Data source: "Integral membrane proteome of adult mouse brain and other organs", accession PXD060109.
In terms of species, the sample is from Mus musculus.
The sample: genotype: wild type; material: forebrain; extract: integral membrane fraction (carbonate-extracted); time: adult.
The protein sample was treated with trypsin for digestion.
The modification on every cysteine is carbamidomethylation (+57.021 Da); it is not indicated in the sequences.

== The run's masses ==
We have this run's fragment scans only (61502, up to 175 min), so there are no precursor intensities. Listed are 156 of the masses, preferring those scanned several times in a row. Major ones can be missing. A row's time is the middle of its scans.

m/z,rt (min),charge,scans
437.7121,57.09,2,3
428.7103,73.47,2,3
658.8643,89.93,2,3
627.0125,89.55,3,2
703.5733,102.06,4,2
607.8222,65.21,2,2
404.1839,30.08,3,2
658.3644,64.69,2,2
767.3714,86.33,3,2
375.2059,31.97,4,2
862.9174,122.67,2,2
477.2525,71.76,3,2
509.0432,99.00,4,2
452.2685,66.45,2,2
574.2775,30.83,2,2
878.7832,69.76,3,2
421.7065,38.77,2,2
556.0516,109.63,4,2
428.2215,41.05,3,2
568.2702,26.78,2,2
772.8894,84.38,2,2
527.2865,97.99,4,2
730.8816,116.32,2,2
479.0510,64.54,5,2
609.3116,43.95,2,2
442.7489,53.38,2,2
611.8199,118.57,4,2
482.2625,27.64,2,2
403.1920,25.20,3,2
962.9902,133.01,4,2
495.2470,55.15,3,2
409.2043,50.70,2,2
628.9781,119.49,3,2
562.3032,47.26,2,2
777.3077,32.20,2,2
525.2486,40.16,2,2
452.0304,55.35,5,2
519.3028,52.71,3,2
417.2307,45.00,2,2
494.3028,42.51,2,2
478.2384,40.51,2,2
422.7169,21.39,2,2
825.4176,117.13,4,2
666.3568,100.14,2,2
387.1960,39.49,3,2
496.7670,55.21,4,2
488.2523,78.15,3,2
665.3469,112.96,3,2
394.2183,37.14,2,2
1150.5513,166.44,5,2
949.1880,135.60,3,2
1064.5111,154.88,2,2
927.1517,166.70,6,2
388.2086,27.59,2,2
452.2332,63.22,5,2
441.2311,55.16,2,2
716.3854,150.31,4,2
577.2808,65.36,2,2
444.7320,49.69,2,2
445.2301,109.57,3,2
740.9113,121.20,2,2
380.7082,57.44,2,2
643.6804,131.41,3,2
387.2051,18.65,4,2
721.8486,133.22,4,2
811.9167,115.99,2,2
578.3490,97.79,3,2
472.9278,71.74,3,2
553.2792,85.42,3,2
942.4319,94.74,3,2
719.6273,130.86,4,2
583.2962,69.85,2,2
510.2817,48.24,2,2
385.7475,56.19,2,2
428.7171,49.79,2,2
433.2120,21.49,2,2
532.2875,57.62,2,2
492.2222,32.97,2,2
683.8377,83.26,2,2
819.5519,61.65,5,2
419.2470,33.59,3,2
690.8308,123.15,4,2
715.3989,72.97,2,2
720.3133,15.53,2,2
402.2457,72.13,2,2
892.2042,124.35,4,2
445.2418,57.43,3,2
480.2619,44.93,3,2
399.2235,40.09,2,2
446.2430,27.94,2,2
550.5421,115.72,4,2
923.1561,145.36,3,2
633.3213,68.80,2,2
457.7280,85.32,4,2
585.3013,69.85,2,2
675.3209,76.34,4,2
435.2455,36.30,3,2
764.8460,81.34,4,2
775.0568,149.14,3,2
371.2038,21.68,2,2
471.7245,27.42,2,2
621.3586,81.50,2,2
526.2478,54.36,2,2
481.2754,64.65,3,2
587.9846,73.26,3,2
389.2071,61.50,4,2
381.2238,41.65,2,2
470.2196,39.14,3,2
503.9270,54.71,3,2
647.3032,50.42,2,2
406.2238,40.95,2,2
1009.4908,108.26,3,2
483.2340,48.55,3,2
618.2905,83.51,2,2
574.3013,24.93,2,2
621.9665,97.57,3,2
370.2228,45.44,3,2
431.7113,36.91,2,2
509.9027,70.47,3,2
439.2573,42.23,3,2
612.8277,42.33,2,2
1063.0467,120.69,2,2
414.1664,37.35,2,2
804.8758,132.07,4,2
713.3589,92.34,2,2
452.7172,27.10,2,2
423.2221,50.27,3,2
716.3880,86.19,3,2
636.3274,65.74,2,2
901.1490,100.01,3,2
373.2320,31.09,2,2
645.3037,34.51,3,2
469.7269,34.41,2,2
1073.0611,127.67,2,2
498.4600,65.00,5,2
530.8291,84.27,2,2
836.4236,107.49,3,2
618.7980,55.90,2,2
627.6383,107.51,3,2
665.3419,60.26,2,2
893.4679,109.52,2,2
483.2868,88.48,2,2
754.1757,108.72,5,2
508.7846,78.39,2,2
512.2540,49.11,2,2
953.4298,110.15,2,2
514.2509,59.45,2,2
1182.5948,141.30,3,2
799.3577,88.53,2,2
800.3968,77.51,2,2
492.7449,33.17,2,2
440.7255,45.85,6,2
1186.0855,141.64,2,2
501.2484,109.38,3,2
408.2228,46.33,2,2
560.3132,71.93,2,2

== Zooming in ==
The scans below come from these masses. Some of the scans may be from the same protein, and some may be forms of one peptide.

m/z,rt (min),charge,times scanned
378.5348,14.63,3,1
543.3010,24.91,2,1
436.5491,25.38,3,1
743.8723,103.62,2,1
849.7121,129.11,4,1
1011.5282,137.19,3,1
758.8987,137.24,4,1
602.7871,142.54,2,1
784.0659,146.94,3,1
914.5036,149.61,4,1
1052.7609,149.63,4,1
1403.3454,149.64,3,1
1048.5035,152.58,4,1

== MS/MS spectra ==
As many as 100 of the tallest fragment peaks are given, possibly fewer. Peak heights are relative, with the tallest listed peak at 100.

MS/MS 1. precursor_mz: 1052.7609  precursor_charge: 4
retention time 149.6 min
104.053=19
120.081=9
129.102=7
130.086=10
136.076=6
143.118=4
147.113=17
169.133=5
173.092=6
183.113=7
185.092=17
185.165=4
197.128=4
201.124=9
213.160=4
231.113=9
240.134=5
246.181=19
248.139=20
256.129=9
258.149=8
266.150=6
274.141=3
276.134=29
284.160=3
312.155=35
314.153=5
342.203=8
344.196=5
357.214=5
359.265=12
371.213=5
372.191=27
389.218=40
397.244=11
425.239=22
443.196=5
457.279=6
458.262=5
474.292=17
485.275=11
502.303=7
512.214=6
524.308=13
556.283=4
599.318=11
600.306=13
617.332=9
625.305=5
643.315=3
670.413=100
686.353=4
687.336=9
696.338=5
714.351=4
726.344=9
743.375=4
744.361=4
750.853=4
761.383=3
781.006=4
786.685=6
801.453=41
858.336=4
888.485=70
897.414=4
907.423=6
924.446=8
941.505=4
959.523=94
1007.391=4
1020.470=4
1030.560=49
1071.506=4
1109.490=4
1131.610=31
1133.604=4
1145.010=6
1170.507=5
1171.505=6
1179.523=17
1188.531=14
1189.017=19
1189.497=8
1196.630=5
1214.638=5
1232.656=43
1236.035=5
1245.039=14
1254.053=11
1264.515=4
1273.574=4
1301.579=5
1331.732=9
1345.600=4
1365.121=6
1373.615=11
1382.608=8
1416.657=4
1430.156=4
Ions assigned: 147.113 [y(1) +K] | 246.181 [y(2) +V] | 359.265 [y(3) +I] | 474.292 [y(4) +D] | 670.413 [y(6) +PV] | 801.453 [y(7) +M] | 888.485 [y(8) +S] | 959.523 [y(9) +A] | 1030.560 [y(10) +A] | 1131.610 [y(11) +T] | 1232.656 [y(12) +T] | 1331.732 [y(13) +V] | 276.134 [b(2) +QF] | 389.218 [b(3) +L] | 502.303 [b(4) +L] | 617.332 [b(5) +D] | 761.383 [b(7) +SG] | 924.446 [b(8) +Y] | 1071.506 [b(9) +F] | 1273.574 [b(11) +SD] | 1109.490 [b(18)^2+] | 1145.010 [b(19)^2+ +A] | 1188.531 [b(20)^2+ +S] | 1254.053 [b(21)^2+ +M] | 1382.608 [b(24)^2+ +ISG] | 129.102 [y(1)-18] | 130.086 [y(1)-17] | 941.505 [y(9)-18] | 1214.638 [y(12)-18] | 372.191 [b(3)-17] | 485.275 [b(4)-17] | 599.318 [b(5)-18] | 600.306 [b(5)-17] | 686.353 [b(6)-18] | 687.336 [b(6)-17] | 743.375 [b(7)-18] | 744.361 [b(7)-17] | 907.423 [b(8)-17] | 1020.470 [b(17)-18^2+] | 1179.523 [b(20)-18^2+] | 1245.039 [b(21)-18^2+] | 1301.579 [b(22)-18^2+] | 1345.600 [b(23)-17^2+] | 1373.615 [b(24)-18^2+] | 1430.156 [b(25)-18^2+] | 248.139 [a(2)] | 169.133 [internal PV-28] | 173.092 [internal TA] | 183.113 [internal IS-18] | 185.165 [internal LV-28] | 197.128 [internal PV] | 201.124 [internal IS] | 213.160 [internal LV] | 256.129 [internal TTA-18] | 274.141 [internal TTA] | 312.155 [internal PVD] | 342.203 [internal LLD] | 357.214 [internal SGLV] | 425.239 [internal PVDI] | 443.196 [internal MPVD] | 524.308 [internal PVDIV] | 104.053 [immonium M] | 120.081 [immonium F] | 136.076 [immonium Y]
Matches:
* QFLLDSGYFSDNILCHFCASMISGLVTTAASMPVDIVK | high, 99%

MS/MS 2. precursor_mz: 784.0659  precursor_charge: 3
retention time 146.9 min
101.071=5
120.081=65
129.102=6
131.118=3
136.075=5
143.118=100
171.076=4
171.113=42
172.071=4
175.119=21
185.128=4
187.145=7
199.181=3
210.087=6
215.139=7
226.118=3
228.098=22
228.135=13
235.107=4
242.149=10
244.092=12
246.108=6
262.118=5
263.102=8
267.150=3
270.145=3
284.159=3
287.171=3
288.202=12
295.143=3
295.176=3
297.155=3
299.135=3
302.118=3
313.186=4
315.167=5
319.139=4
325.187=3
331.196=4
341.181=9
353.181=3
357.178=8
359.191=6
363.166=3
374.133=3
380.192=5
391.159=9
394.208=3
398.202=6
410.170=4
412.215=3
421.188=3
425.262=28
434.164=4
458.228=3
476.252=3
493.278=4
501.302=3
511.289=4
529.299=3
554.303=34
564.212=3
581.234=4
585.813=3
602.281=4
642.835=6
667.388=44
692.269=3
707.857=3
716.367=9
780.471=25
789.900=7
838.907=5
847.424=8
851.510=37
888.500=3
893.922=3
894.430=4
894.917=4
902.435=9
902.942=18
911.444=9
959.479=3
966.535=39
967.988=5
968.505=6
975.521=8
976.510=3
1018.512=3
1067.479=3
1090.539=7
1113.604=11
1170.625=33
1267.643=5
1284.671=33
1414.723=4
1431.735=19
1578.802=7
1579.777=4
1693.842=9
Ions assigned: 175.119 [y(1) +R] | 288.202 [y(2) +I] | 425.262 [y(3) +H] | 554.303 [y(4) +E] | 667.388 [y(5) +L] | 780.471 [y(6) +L] | 851.510 [y(7) +A] | 966.535 [y(8) +D] | 1113.604 [y(9) +F] | 1170.625 [y(10) +G] | 585.813 [y(10)^2+] | 1284.671 [y(11) +N] | 642.835 [y(11)^2+] | 1431.735 [y(12) +F] | 716.367 [y(12)^2+] | 1578.802 [y(13) +F] | 789.900 [y(13)^2+] | 1693.842 [y(14) +D] | 847.424 [y(14)^2+] | 911.444 [y(15)^2+ +Q] | 967.988 [y(16)^2+ +L] | 1018.512 [y(17)^2+ +T] | 1090.539 [y(19)^2+ +GS] | 171.113 [b(2) +AV] | 228.135 [b(3) +G] | 315.167 [b(4) +S] | 529.299 [b(6) +TL] | 1267.643 [y(11)-17] | 1414.723 [y(12)-17] | 707.857 [y(12)-17^2+] | 838.907 [y(14)-17^2+] | 902.942 [y(15)-17^2+] | 959.479 [y(16)-17^2+] | 297.155 [b(4)-18] | 398.202 [b(5)-18] | 511.289 [b(6)-18] | 902.435 [b(9)-17] | 143.118 [a(2)] | 287.171 [a(4)] | 501.302 [a(6)] | 172.071 [internal NG] | 185.128 [internal AL] | 187.145 [internal TL-28] | 215.139 [internal TL] | 228.098 [internal GST-18] | 235.107 [internal DF-28] | 242.149 [internal LQ] | 244.092 [internal QD] | 246.108 [internal GST] | 262.118 [internal FN] | 263.102 [internal DF] | 267.150 [internal FF-28] | 295.143 [internal FF] | 319.139 [internal FNG] | 357.178 [internal LQD] | 359.191 [internal GSTL] | 380.192 [internal LEH] | 391.159 [internal QDF] | 410.170 [internal DFF] | 434.164 [internal NGFD] | 493.278 [internal LLEH] | 101.071 [immonium Q] | 120.081 [immonium F]
Matches:
* AVGSTLQDFFNGFDALLEHIR | high, 99%

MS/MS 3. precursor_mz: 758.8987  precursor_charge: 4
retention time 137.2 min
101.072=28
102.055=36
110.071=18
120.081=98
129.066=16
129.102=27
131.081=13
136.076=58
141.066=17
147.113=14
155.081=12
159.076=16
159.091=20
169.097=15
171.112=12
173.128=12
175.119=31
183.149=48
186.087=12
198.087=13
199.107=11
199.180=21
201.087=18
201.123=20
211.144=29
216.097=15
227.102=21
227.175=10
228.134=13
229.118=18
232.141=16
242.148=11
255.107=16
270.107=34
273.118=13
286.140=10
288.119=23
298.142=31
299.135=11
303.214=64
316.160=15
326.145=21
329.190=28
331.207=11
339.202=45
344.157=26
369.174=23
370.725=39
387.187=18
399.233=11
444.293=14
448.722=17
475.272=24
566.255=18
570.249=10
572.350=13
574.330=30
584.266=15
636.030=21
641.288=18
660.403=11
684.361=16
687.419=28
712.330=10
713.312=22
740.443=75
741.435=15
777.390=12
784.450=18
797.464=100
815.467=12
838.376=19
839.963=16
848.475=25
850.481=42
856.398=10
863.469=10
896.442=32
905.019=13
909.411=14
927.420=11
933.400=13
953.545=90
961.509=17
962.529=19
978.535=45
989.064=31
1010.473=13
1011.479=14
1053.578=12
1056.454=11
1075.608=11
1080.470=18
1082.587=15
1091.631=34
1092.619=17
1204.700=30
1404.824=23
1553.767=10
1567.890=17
Ions assigned: 175.119 [y(1) +R] | 303.214 [y(2) +K] | 159.091 [y(4)^3+ +GD] | 574.330 [y(5) +V] | 687.419 [y(6) +L] | 850.481 [y(7) +Y] | 978.535 [y(8) +Q] | 1091.631 [y(9) +L] | 1204.700 [y(10) +L] | 1404.824 [y(12) +SL] | 1567.890 [y(13) +Y] | 784.450 [y(13)^2+] | 848.475 [y(14)^2+ +Q] | 905.019 [y(15)^2+ +L] | 953.545 [y(16)^2+ +P] | 636.030 [y(16)^3+] | 989.064 [y(17)^2+ +A] | 1053.578 [y(18)^2+ +E] | 129.066 [b(2) +AG] | 186.087 [b(3) +G] | 273.118 [b(4) +S] | 344.157 [b(5) +A] | 570.249 [b(7) +PE] | 641.288 [b(8) +A] | 712.330 [b(9) +A] | 927.420 [b(12) +GSA] | 1056.454 [b(13) +E] | 961.509 [y(8)-17] | 839.963 [y(14)-17^2+] | 255.107 [b(4)-18] | 326.145 [b(5)-18] | 838.376 [b(11)-18] | 909.411 [b(12)-18] | 101.072 [a(2)] | 316.160 [a(5)] | 198.087 [internal GSA-18] | 216.097 [internal GSA] | 270.107 [internal SAE-18] | 288.119 [internal SAE] | 298.142 [internal APE] | 339.202 [internal PLQ] | 369.174 [internal APEA] | 102.055 [immonium E] | 136.076 [immonium Y]
Matches:
* AGGSAPEAAGSAEAPLQYSLLLQYLVGDKR | high, 99%

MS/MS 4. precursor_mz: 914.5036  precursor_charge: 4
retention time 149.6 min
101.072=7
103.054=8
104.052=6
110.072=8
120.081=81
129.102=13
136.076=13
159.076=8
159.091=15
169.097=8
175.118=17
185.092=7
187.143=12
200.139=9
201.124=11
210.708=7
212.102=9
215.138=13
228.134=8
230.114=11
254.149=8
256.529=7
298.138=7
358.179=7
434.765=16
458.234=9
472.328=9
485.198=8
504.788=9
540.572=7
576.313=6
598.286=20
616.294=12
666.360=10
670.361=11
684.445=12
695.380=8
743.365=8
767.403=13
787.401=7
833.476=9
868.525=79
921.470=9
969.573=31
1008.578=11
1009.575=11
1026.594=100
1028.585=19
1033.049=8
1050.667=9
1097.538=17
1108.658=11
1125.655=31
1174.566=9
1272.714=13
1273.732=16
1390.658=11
Ions assigned: 175.118 [y(1) +R] | 472.328 [y(4) +ALI] | 868.525 [y(8)] | 434.765 [y(8)^2+] | 969.573 [y(9) +T] | 1026.594 [y(10) +G] | 1125.655 [y(11) +V] | 1272.714 [y(12) +F] | 215.138 [b(2) +LT] | 616.294 [b(7)] | 833.476 [b(17)^2+] | 1008.578 [y(10)-18] | 1009.575 [y(10)-17] | 504.788 [y(10)-18^2+] | 254.149 [b(3)-18] | 598.286 [b(7)-18] | 1033.049 [b(22)-18^2+] | 187.143 [a(2)] | 159.076 [internal TG] | 169.097 [internal PA] | 200.139 [internal KA] | 212.102 [internal TGA-18] | 230.114 [internal TGA] | 298.138 [internal PAE] | 104.052 [immonium M] | 120.081 [immonium F]
Matches:
* LTGADGTPPGFLLKALIGMTAGATGAFVGTPAEVALIR | fairly high, 90%

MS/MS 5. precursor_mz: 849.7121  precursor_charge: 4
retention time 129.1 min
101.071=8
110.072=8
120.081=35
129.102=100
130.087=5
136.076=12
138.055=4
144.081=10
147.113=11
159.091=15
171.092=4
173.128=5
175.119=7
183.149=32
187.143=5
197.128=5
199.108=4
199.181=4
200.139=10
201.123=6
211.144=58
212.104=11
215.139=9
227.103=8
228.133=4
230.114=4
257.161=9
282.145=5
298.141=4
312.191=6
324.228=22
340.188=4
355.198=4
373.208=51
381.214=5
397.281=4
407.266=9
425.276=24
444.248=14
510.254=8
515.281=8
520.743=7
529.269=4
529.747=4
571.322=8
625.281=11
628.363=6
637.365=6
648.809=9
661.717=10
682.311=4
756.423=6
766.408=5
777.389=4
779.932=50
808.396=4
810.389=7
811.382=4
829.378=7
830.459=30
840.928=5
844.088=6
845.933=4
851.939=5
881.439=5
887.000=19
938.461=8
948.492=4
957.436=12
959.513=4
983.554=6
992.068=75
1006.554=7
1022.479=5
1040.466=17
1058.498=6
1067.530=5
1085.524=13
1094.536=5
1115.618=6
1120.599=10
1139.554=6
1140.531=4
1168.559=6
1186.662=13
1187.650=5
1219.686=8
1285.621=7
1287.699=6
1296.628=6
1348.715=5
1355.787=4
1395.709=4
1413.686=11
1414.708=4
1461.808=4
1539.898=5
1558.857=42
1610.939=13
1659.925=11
Ions assigned: 147.113 [y(1) +K] | 373.208 [y(3) +PE] | 444.248 [y(4) +A] | 515.281 [y(5) +A] | 628.363 [y(6) +L] | 756.423 [y(7) +Q] | 1006.554 [y(9) +HL] | 1120.599 [y(10) +N] | 1219.686 [y(11) +V] | 1348.715 [y(12) +E] | 1461.808 [y(13) +L] | 1558.857 [y(14) +P] | 779.932 [y(14)^2+] | 1659.925 [y(15) +T] | 830.459 [y(15)^2+] | 887.000 [y(16)^2+ +I] | 992.068 [y(18)^2+ +PL] | 661.717 [y(18)^3+] | 257.161 [b(3) +GAK] | 637.365 [b(7)] | 766.408 [b(8) +E] | 881.439 [b(9) +D] | 938.461 [b(10) +G] | 1085.524 [b(11) +F] | 1413.686 [b(14) +QTV] | 129.102 [y(1)-18] | 130.087 [y(1)-17] | 355.198 [y(3)-18] | 983.554 [y(18)-17^2+] | 120.081 [b(3)-18^2+] | 1067.530 [b(11)-18] | 1296.628 [b(13)-18] | 648.809 [b(13)-18^2+] | 1395.709 [b(14)-18] | 959.513 [b(19)-17^2+] | 101.071 [a(2)] | 173.128 [internal TV-28] | 183.149 [internal PL-28] | 187.143 [internal IT-28] | 197.128 [internal VP] | 199.108 [internal TP] | 200.139 [internal AK] | 201.123 [internal TV] | 211.144 [internal PL] | 212.104 [internal QT-18] | 215.139 [internal IT] | 227.103 [internal PE] | 230.114 [internal QT] | 282.145 [internal PPS] | 298.141 [internal APE] | 312.191 [internal ITP] | 324.228 [internal PLI] | 340.188 [internal PLE] | 381.214 [internal PPSV] | 425.276 [internal PLIT] | 510.254 [internal PPSVE] | 625.281 [internal PPSVED] | 110.072 [immonium H]
Matches:
* GAKPPSVEDGFQTVPLITPLEVNHLQLAAPEK | high, 99%

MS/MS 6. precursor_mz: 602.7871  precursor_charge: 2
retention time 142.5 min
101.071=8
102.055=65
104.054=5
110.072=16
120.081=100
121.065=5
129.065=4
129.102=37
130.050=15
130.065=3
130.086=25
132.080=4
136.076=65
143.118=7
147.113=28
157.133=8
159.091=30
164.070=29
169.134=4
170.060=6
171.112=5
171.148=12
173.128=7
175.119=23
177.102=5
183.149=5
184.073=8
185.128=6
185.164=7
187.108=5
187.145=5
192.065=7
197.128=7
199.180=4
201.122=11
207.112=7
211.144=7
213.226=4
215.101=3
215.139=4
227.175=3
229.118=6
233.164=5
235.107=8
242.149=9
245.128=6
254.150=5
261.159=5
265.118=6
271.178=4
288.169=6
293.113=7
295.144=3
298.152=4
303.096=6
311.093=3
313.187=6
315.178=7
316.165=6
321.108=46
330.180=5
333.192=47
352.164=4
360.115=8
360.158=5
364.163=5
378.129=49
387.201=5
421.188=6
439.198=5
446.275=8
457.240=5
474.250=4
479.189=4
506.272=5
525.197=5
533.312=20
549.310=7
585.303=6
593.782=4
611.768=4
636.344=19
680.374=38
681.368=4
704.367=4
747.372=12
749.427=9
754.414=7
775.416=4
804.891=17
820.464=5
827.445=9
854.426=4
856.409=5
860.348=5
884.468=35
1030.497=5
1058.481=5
Ions assigned: 147.113 [y(1) +K] | 333.192 [y(2) +W] | 446.275 [y(3) +L] | 533.312 [y(4) +S] | 680.374 [y(5) +F] | 827.445 [y(6) +F] | 884.468 [y(7) +G] | 192.065 [b(1) +[+27.9949]-Y] | 321.108 [b(2) +E] | 378.129 [b(3) +G] | 525.197 [b(4) +F] | 129.102 [y(1)-18] | 130.086 [y(1)-17] | 316.165 [y(2)-17] | 303.096 [b(2)-18] | 360.115 [b(3)-18] | 164.070 [a(1)] | 293.113 [a(2)] | 593.782 [prec-18^2+] | 173.128 [internal SL-28] | 201.122 [internal SL] | 207.112 [internal FS-28] | 235.107 [internal FS] | 295.144 [internal FF] | 352.164 [internal GFF] | 387.201 [internal SLW] | 439.198 [internal GFFS] | 102.055 [immonium E] | 120.081 [immonium F] | 136.076 [immonium Y] | 159.091 [immonium W]
Matches:
* [+27.9949]-YEGFFSLWK | fairly high, 90%

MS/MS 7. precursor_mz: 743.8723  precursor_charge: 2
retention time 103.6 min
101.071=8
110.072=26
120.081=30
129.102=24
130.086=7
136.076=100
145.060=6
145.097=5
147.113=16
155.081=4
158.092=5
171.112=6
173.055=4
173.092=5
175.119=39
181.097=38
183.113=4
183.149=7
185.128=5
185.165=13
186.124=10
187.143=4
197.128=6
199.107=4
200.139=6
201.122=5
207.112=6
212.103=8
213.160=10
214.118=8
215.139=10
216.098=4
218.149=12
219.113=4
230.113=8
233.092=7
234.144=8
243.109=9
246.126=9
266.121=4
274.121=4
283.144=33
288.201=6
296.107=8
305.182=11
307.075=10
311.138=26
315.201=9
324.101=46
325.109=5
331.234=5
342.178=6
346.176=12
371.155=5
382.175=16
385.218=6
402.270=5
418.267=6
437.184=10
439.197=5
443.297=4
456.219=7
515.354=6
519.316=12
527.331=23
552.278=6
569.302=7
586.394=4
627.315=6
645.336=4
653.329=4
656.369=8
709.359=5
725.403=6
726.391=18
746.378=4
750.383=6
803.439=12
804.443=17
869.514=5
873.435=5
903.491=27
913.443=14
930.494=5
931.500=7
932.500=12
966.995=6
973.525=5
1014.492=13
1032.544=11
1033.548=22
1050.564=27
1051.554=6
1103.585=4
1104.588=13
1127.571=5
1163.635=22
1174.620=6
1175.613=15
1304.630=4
Ions assigned: 147.113 [y(1) +K] | 234.144 [y(2) +S] | 305.182 [y(3) +A] | 418.267 [y(4) +L] | 519.316 [y(5) +T] | 903.491 [y(9)] | 1050.564 [y(10) +F] | 1163.635 [y(11) +L] | 324.101 [b(2) +YC] | 437.184 [b(3) +L] | 129.102 [y(1)-18] | 130.086 [y(1)-17] | 1032.544 [y(10)-18] | 653.329 [y(12)-18^2+] | 296.107 [a(2)] | 120.081 [immonium F] | 136.076 [immonium Y]
Matches:
* YCLFGNNVTLASK | high, 99%

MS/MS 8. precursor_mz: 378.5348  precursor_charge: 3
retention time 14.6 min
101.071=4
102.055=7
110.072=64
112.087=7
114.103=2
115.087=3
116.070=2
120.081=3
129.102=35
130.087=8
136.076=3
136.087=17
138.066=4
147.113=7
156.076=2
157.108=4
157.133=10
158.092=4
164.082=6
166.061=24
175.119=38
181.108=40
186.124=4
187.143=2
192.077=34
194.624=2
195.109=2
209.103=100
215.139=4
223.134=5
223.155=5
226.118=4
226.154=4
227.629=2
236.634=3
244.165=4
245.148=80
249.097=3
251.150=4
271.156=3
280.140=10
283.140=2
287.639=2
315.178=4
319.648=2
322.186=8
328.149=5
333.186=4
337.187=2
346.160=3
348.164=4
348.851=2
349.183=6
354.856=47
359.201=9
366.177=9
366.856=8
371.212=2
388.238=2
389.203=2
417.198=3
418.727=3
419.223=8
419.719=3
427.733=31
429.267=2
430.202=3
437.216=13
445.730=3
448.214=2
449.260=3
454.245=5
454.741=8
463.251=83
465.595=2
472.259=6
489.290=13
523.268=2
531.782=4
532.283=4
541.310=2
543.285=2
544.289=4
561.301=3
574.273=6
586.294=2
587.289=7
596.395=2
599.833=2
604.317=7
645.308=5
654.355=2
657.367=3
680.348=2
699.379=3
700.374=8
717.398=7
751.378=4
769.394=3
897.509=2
Ions assigned: 175.119 [y(1) +R] | 388.238 [y(3) +GR] | 194.624 [y(3)^2+] | 489.290 [y(4) +T] | 245.148 [y(4)^2+] | 604.317 [y(5) +D] | 717.398 [y(6) +L] | 359.201 [y(6)^2+] | 427.733 [y(7)^2+ +H] | 463.251 [y(8)^2+ +A] | 531.782 [y(9)^2+ +H] | 354.856 [y(9)^3+] | 209.103 [b(2) +AH] | 280.140 [b(3) +A] | 417.198 [b(4) +H] | 645.308 [b(6) +LD] | 157.108 [y(1)-18] | 158.092 [y(1)-17] | 371.212 [y(3)-17] | 472.259 [y(4)-17] | 236.634 [y(4)-17^2+] | 587.289 [y(5)-17] | 700.374 [y(6)-17] | 418.727 [y(7)-18^2+] | 419.223 [y(7)-17^2+] | 454.245 [y(8)-18^2+] | 454.741 [y(8)-17^2+] | 523.268 [y(9)-17^2+] | 181.108 [a(2)] | 389.203 [a(4)] | 223.155 [internal HL-28] | 251.150 [internal HL] | 315.178 [internal TGR] | 322.186 [internal AHL] | 346.160 [internal HAH] | 366.177 [internal HLD] | 430.202 [internal DTGR] | 437.216 [internal AHLD] | 110.072 [immonium H] | 112.087 [immonium R-17] | 532.283 [y(9)^2+ isotope]
Matches:
* AHAHLDTGRR | high, 99%

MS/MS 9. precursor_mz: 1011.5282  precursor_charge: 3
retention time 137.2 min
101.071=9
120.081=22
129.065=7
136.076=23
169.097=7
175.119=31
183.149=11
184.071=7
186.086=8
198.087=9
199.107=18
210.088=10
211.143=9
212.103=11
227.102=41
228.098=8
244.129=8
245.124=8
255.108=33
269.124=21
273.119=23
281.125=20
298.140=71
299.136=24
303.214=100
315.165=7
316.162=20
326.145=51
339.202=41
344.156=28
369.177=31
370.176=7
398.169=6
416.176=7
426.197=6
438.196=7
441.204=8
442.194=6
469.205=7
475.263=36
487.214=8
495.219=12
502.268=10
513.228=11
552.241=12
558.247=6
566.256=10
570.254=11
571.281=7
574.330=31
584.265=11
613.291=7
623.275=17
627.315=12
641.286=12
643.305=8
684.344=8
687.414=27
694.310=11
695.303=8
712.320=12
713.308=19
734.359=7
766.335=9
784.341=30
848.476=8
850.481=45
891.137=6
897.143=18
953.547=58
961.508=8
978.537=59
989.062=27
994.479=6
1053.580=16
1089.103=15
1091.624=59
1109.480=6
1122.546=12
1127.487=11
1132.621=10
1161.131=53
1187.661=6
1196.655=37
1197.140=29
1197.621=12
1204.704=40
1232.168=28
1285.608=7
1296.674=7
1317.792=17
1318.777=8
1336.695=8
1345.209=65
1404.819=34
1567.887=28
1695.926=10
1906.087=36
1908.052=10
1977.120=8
Same neutral mass as scan 3, at another charge and at about the same time. Shared peaks include scan 3's y(9), y(10), y(12), y(13), y(14)^2+, y(16)^2+, y(17)^2+ and y(18)^2+.
Ions assigned: 175.119 [y(1) +R] | 303.214 [y(2) +K] | 475.263 [y(4) +GD] | 574.330 [y(5) +V] | 687.414 [y(6) +L] | 850.481 [y(7) +Y] | 978.537 [y(8) +Q] | 1091.624 [y(9) +L] | 1204.704 [y(10) +L] | 1317.792 [y(11) +L] | 1404.819 [y(12) +S] | 1567.887 [y(13) +Y] | 1695.926 [y(14) +Q] | 848.476 [y(14)^2+] | 1906.087 [y(16) +PL] | 953.547 [y(16)^2+] | 1977.120 [y(17) +A] | 989.062 [y(17)^2+] | 1053.580 [y(18)^2+ +E] | 1089.103 [y(19)^2+ +A] | 1132.621 [y(20)^2+ +S] | 1161.131 [y(21)^2+ +G] | 1196.655 [y(22)^2+ +A] | 1232.168 [y(23)^2+ +A] | 1296.674 [y(24)^2+ +E] | 1345.209 [y(25)^2+ +P] | 129.065 [b(2) +AG] | 186.086 [b(3) +G] | 273.119 [b(4) +S] | 344.156 [b(5) +A] | 441.204 [b(6) +P] | 570.254 [b(7) +E] | 641.286 [b(8) +A] | 712.320 [b(9) +A] | 1127.487 [b(14)] | 961.508 [y(8)-17] | 1187.661 [y(10)-17] | 1336.695 [y(25)-17^2+] | 255.108 [b(4)-18] | 326.145 [b(5)-18] | 552.241 [b(7)-18] | 623.275 [b(8)-18] | 694.310 [b(9)-18] | 1109.480 [b(14)-18] | 101.071 [a(2)] | 245.124 [a(4)] | 316.162 [a(5)] | 613.291 [a(8)] | 169.097 [internal AP] | 183.149 [internal PL-28] | 199.107 [internal PE-28] | 211.143 [internal PL] | 227.102 [internal PE] | 244.129 [internal DK] | 298.140 [internal APE] | 339.202 [internal PLQ] | 369.177 [internal APEA] | 426.197 [internal PEAAG] | 502.268 [internal PLQY] | 513.228 [internal PEAAGS] | 136.076 [immonium Y]
Matches:
* AGGSAPEAAGSAEAPLQYSLLLQYLVGDKR | high, 99%

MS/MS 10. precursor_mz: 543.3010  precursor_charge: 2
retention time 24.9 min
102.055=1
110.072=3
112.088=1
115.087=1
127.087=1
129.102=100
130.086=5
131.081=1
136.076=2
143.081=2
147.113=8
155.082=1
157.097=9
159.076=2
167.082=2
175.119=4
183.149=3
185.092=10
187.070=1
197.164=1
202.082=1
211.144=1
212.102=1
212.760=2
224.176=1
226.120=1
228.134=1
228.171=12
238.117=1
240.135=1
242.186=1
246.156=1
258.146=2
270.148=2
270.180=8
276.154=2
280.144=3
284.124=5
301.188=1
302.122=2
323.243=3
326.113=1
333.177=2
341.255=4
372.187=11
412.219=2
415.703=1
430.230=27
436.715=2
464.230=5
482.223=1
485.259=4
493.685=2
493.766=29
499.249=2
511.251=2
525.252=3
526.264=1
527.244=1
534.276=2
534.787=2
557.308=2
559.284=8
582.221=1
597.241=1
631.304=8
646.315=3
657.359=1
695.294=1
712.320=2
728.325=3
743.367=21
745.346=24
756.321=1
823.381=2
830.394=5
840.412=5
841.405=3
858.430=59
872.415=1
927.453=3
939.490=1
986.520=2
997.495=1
Ions assigned: 147.113 [y(1) +K] | 276.154 [y(2) +E] | 333.177 [y(3) +G] | 430.230 [y(4) +P] | 631.304 [y(6) +SN] | 745.346 [y(7) +N] | 858.430 [y(8) +L] | 986.520 [y(9) +K] | 493.766 [y(9)^2+] | 228.171 [b(2) +VK] | 341.255 [b(3) +L] | 939.490 [b(9)] | 129.102 [y(1)-18] | 130.086 [y(1)-17] | 258.146 [y(2)-18] | 412.219 [y(4)-18] | 526.264 [y(5)-18] | 527.244 [y(5)-17] | 728.325 [y(7)-17] | 841.405 [y(8)-17] | 211.144 [b(2)-17] | 323.243 [b(3)-18] | 534.787 [prec-17^2+] | 127.087 [internal PG-28] | 155.082 [internal PG] | 187.070 [internal GE] | 202.082 [internal NS] | 212.102 [internal NP] | 228.134 [internal LN] | 242.186 [internal KL] | 284.124 [internal PGE] | 102.055 [immonium E]
Matches:
* VKLNSNPGEK | high, 99%
Probably mixed in: ASPSPSPSEAR, charge 2, m/z 543.26; its peaks: 159.076 [b(2)] | 175.119 [y(1)] | 246.156 [y(2)] | 559.284 [y(5)] | 646.315 [y(6)] | 743.367 [y(7)] | 830.394 [y(8)] | 927.453 [y(9)]

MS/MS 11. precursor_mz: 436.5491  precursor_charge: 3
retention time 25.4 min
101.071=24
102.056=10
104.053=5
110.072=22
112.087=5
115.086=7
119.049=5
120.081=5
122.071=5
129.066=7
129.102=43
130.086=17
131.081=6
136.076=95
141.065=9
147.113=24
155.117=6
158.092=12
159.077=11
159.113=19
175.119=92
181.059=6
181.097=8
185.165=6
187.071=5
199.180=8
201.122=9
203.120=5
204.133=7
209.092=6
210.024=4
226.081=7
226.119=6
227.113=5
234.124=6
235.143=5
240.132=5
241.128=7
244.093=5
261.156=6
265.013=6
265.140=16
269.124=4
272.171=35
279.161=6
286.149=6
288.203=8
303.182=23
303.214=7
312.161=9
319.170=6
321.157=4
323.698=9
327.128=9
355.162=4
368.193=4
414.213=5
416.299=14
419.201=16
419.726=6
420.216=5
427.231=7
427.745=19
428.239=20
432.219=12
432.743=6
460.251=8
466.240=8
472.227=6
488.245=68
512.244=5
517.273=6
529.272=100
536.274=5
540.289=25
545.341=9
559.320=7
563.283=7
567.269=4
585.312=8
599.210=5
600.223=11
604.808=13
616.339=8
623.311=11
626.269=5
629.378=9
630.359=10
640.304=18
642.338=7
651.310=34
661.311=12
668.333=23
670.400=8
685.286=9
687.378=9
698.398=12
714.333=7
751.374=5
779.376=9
Ions assigned: 175.119 [y(1) +R] | 303.182 [y(2) +Q] | 432.219 [y(3) +E] | 529.272 [y(4) +P] | 265.140 [y(4)^2+] | 488.245 [b(4)] | 651.310 [b(5) +Y] | 779.376 [b(6) +Q] | 567.269 [b(9)^2+ +PEQ] | 158.092 [y(1)-17] | 286.149 [y(2)-17] | 414.213 [y(3)-18] | 512.244 [y(4)-17] | 640.304 [y(5)-17] | 241.128 [b(2)-17] | 460.251 [a(4)] | 623.311 [a(5)] | 751.374 [a(6)] | 355.162 [internal QPE] | 101.071 [immonium Q] | 102.056 [immonium E] | 112.087 [immonium R-17] | 136.076 [immonium Y]
Matches:
* TRTEYQPEQR | high, 99%

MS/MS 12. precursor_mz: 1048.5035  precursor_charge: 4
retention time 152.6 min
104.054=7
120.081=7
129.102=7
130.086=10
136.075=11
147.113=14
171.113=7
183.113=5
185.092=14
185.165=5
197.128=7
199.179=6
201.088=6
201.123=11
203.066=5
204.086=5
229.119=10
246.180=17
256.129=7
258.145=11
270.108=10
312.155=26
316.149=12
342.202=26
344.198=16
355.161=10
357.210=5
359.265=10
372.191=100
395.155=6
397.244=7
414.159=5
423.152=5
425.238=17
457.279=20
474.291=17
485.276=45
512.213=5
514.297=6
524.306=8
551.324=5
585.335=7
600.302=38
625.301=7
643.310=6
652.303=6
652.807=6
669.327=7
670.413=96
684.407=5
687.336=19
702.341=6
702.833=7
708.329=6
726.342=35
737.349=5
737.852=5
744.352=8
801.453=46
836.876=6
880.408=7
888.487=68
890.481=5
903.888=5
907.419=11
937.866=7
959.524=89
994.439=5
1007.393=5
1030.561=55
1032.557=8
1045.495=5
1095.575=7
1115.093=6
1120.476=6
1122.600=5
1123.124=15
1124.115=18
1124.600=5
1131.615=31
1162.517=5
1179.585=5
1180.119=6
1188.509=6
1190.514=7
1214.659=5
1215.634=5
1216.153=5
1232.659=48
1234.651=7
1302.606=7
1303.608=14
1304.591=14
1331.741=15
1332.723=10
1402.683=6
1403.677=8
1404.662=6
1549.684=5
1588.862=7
Compared with scan 1, the neutral mass is about 17.03 Da lighter. Recurring here: that scan's y(4), y(6), y(7), y(8), y(9), y(10), y(11) and y(12). Moved by the same mass: scan 1's b(3) to 372.191, b(4) to 485.276, b(5) to 600.302, b(7) to 744.352, b(8) to 907.419.
Ions assigned: 147.113 [y(1) +K] | 246.180 [y(2) +V] | 359.265 [y(3) +I] | 474.291 [y(4) +D] | 670.413 [y(6) +PV] | 801.453 [y(7) +M] | 888.487 [y(8) +S] | 959.524 [y(9) +A] | 1030.561 [y(10) +A] | 1131.615 [y(11) +T] | 1232.659 [y(12) +T] | 1588.862 [y(16)] | 372.191 [b(3) +[-17.0265]-QFL] | 485.276 [b(4) +L] | 600.302 [b(5) +D] | 687.336 [b(6) +S] | 744.352 [b(7) +G] | 907.419 [b(8) +Y] | 129.102 [y(1)-18] | 130.086 [y(1)-17] | 1215.634 [y(12)-17] | 669.327 [b(6)-18] | 726.342 [b(7)-18] | 344.198 [a(3)] | 457.279 [a(4)] | 171.113 [internal GL] | 183.113 [internal IS-18] | 197.128 [internal PV] | 201.123 [internal IS] | 203.066 [internal DS] | 229.119 [internal LD] | 258.145 [internal ISG] | 312.155 [internal PVD] | 316.149 [internal LDS] | 342.202 [internal LLD] | 357.210 [internal SGLV] | 423.152 [internal DSGY] | 425.238 [internal PVDI] | 524.306 [internal PVDIV] | 104.054 [immonium M] | 120.081 [immonium F] | 136.075 [immonium Y]
Matches:
* [-17.0265]-QFLLDSGYFSDNILCHFCASMISGLVTTAASMPVDIVK | high, 99%

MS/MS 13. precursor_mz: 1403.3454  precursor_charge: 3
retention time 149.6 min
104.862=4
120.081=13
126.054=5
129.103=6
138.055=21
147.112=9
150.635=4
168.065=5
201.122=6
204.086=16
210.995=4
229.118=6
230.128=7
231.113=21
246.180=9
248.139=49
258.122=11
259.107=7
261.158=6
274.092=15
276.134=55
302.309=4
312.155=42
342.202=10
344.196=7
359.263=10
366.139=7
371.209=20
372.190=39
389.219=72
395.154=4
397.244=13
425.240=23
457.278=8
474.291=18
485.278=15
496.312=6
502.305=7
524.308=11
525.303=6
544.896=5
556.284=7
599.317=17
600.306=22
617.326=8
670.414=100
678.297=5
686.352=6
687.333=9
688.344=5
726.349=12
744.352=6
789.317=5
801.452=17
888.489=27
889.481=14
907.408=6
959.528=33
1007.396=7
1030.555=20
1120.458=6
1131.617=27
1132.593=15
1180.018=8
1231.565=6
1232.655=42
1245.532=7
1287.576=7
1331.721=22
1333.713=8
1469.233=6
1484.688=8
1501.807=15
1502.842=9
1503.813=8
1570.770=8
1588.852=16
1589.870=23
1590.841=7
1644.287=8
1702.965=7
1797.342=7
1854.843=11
Same neutral mass as scan 1, at another charge and at about the same time. The peaks in common include that scan's y(6), y(7), y(8), y(9), y(10), y(11), y(12) and y(13).
Ions assigned: 147.112 [y(1) +K] | 246.180 [y(2) +V] | 359.263 [y(3) +I] | 474.291 [y(4) +D] | 670.414 [y(6) +PV] | 801.452 [y(7) +M] | 888.489 [y(8) +S] | 959.528 [y(9) +A] | 1030.555 [y(10) +A] | 1131.617 [y(11) +T] | 1232.655 [y(12) +T] | 1331.721 [y(13) +V] | 1501.807 [y(15) +GL] | 1588.852 [y(16) +S] | 276.134 [b(2) +QF] | 389.219 [b(3) +L] | 502.305 [b(4) +L] | 617.326 [b(5) +D] | 129.103 [y(1)-18] | 258.122 [b(2)-18] | 259.107 [b(2)-17] | 371.209 [b(3)-18] | 372.190 [b(3)-17] | 485.278 [b(4)-17] | 599.317 [b(5)-18] | 600.306 [b(5)-17] | 686.352 [b(6)-18] | 687.333 [b(6)-17] | 744.352 [b(7)-17] | 907.408 [b(8)-17] | 1180.018 [b(20)-17^2+] | 1245.532 [b(21)-17^2+] | 248.139 [a(2)] | 201.122 [internal IS] | 229.118 [internal LD] | 261.158 [internal FL] | 312.155 [internal PVD] | 342.202 [internal LLD] | 425.240 [internal PVDI] | 524.308 [internal PVDIV] | 120.081 [immonium F]
Matches:
* QFLLDSGYFSDNILCHFCASMISGLVTTAASMPVDIVK | fairly high, 90%

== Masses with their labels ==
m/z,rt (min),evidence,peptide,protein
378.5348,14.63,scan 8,AHAHLDTGRR,Ganab
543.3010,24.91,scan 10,VKLNSNPGEK,Nsg2
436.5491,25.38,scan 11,TRTEYQPEQR,Nsg2
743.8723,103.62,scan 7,YCLFGNNVTLASK,Gucy1a2
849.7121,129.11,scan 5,GAKPPSVEDGFQTVPLITPLEVNHLQLAAPEK,Nsg2
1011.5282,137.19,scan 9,AGGSAPEAAGSAEAPLQYSLLLQYLVGDKR,Timm22
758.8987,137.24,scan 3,AGGSAPEAAGSAEAPLQYSLLLQYLVGDKR,Timm22
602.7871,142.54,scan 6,[+27.9949]-YEGFFSLWK,Slc25a11
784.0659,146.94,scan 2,AVGSTLQDFFNGFDALLEHIR,Gucy1a2
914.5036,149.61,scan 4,LTGADGTPPGFLLKALIGMTAGATGAFVGTPAEVALIR,Slc25a11
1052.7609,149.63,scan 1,QFLLDSGYFSDNILCHFCASMISGLVTTAASMPVDIVK,Slc25a11
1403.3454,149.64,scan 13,QFLLDSGYFSDNILCHFCASMISGLVTTAASMPVDIVK,Slc25a11
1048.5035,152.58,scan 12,[-17.0265]-QFLLDSGYFSDNILCHFCASMISGLVTTAASMPVDIVK,Slc25a11

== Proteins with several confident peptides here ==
- Scans 1, 4, 6, 12 and 13: 3 peptides of Mitochondrial 2-oxoglutarate/malate carrier protein (Slc25a11, Q9CR62). These scans cover residues 109-146, 207-244 and 272-280 of its 314 residues.
- Scans 2 and 7: 2 peptides of Guanylate cyclase soluble subunit alpha-2 (Gucy1a2, F8VQK3). These scans cover residues 189-209 and 632-644 of its 730 residues.
- Scans 5, 10 and 11: 3 peptides of Neuronal vesicle trafficking-associated protein 2 (Nsg2, P47759). These scans cover residues 2-43 and 48-57 of its 171 residues.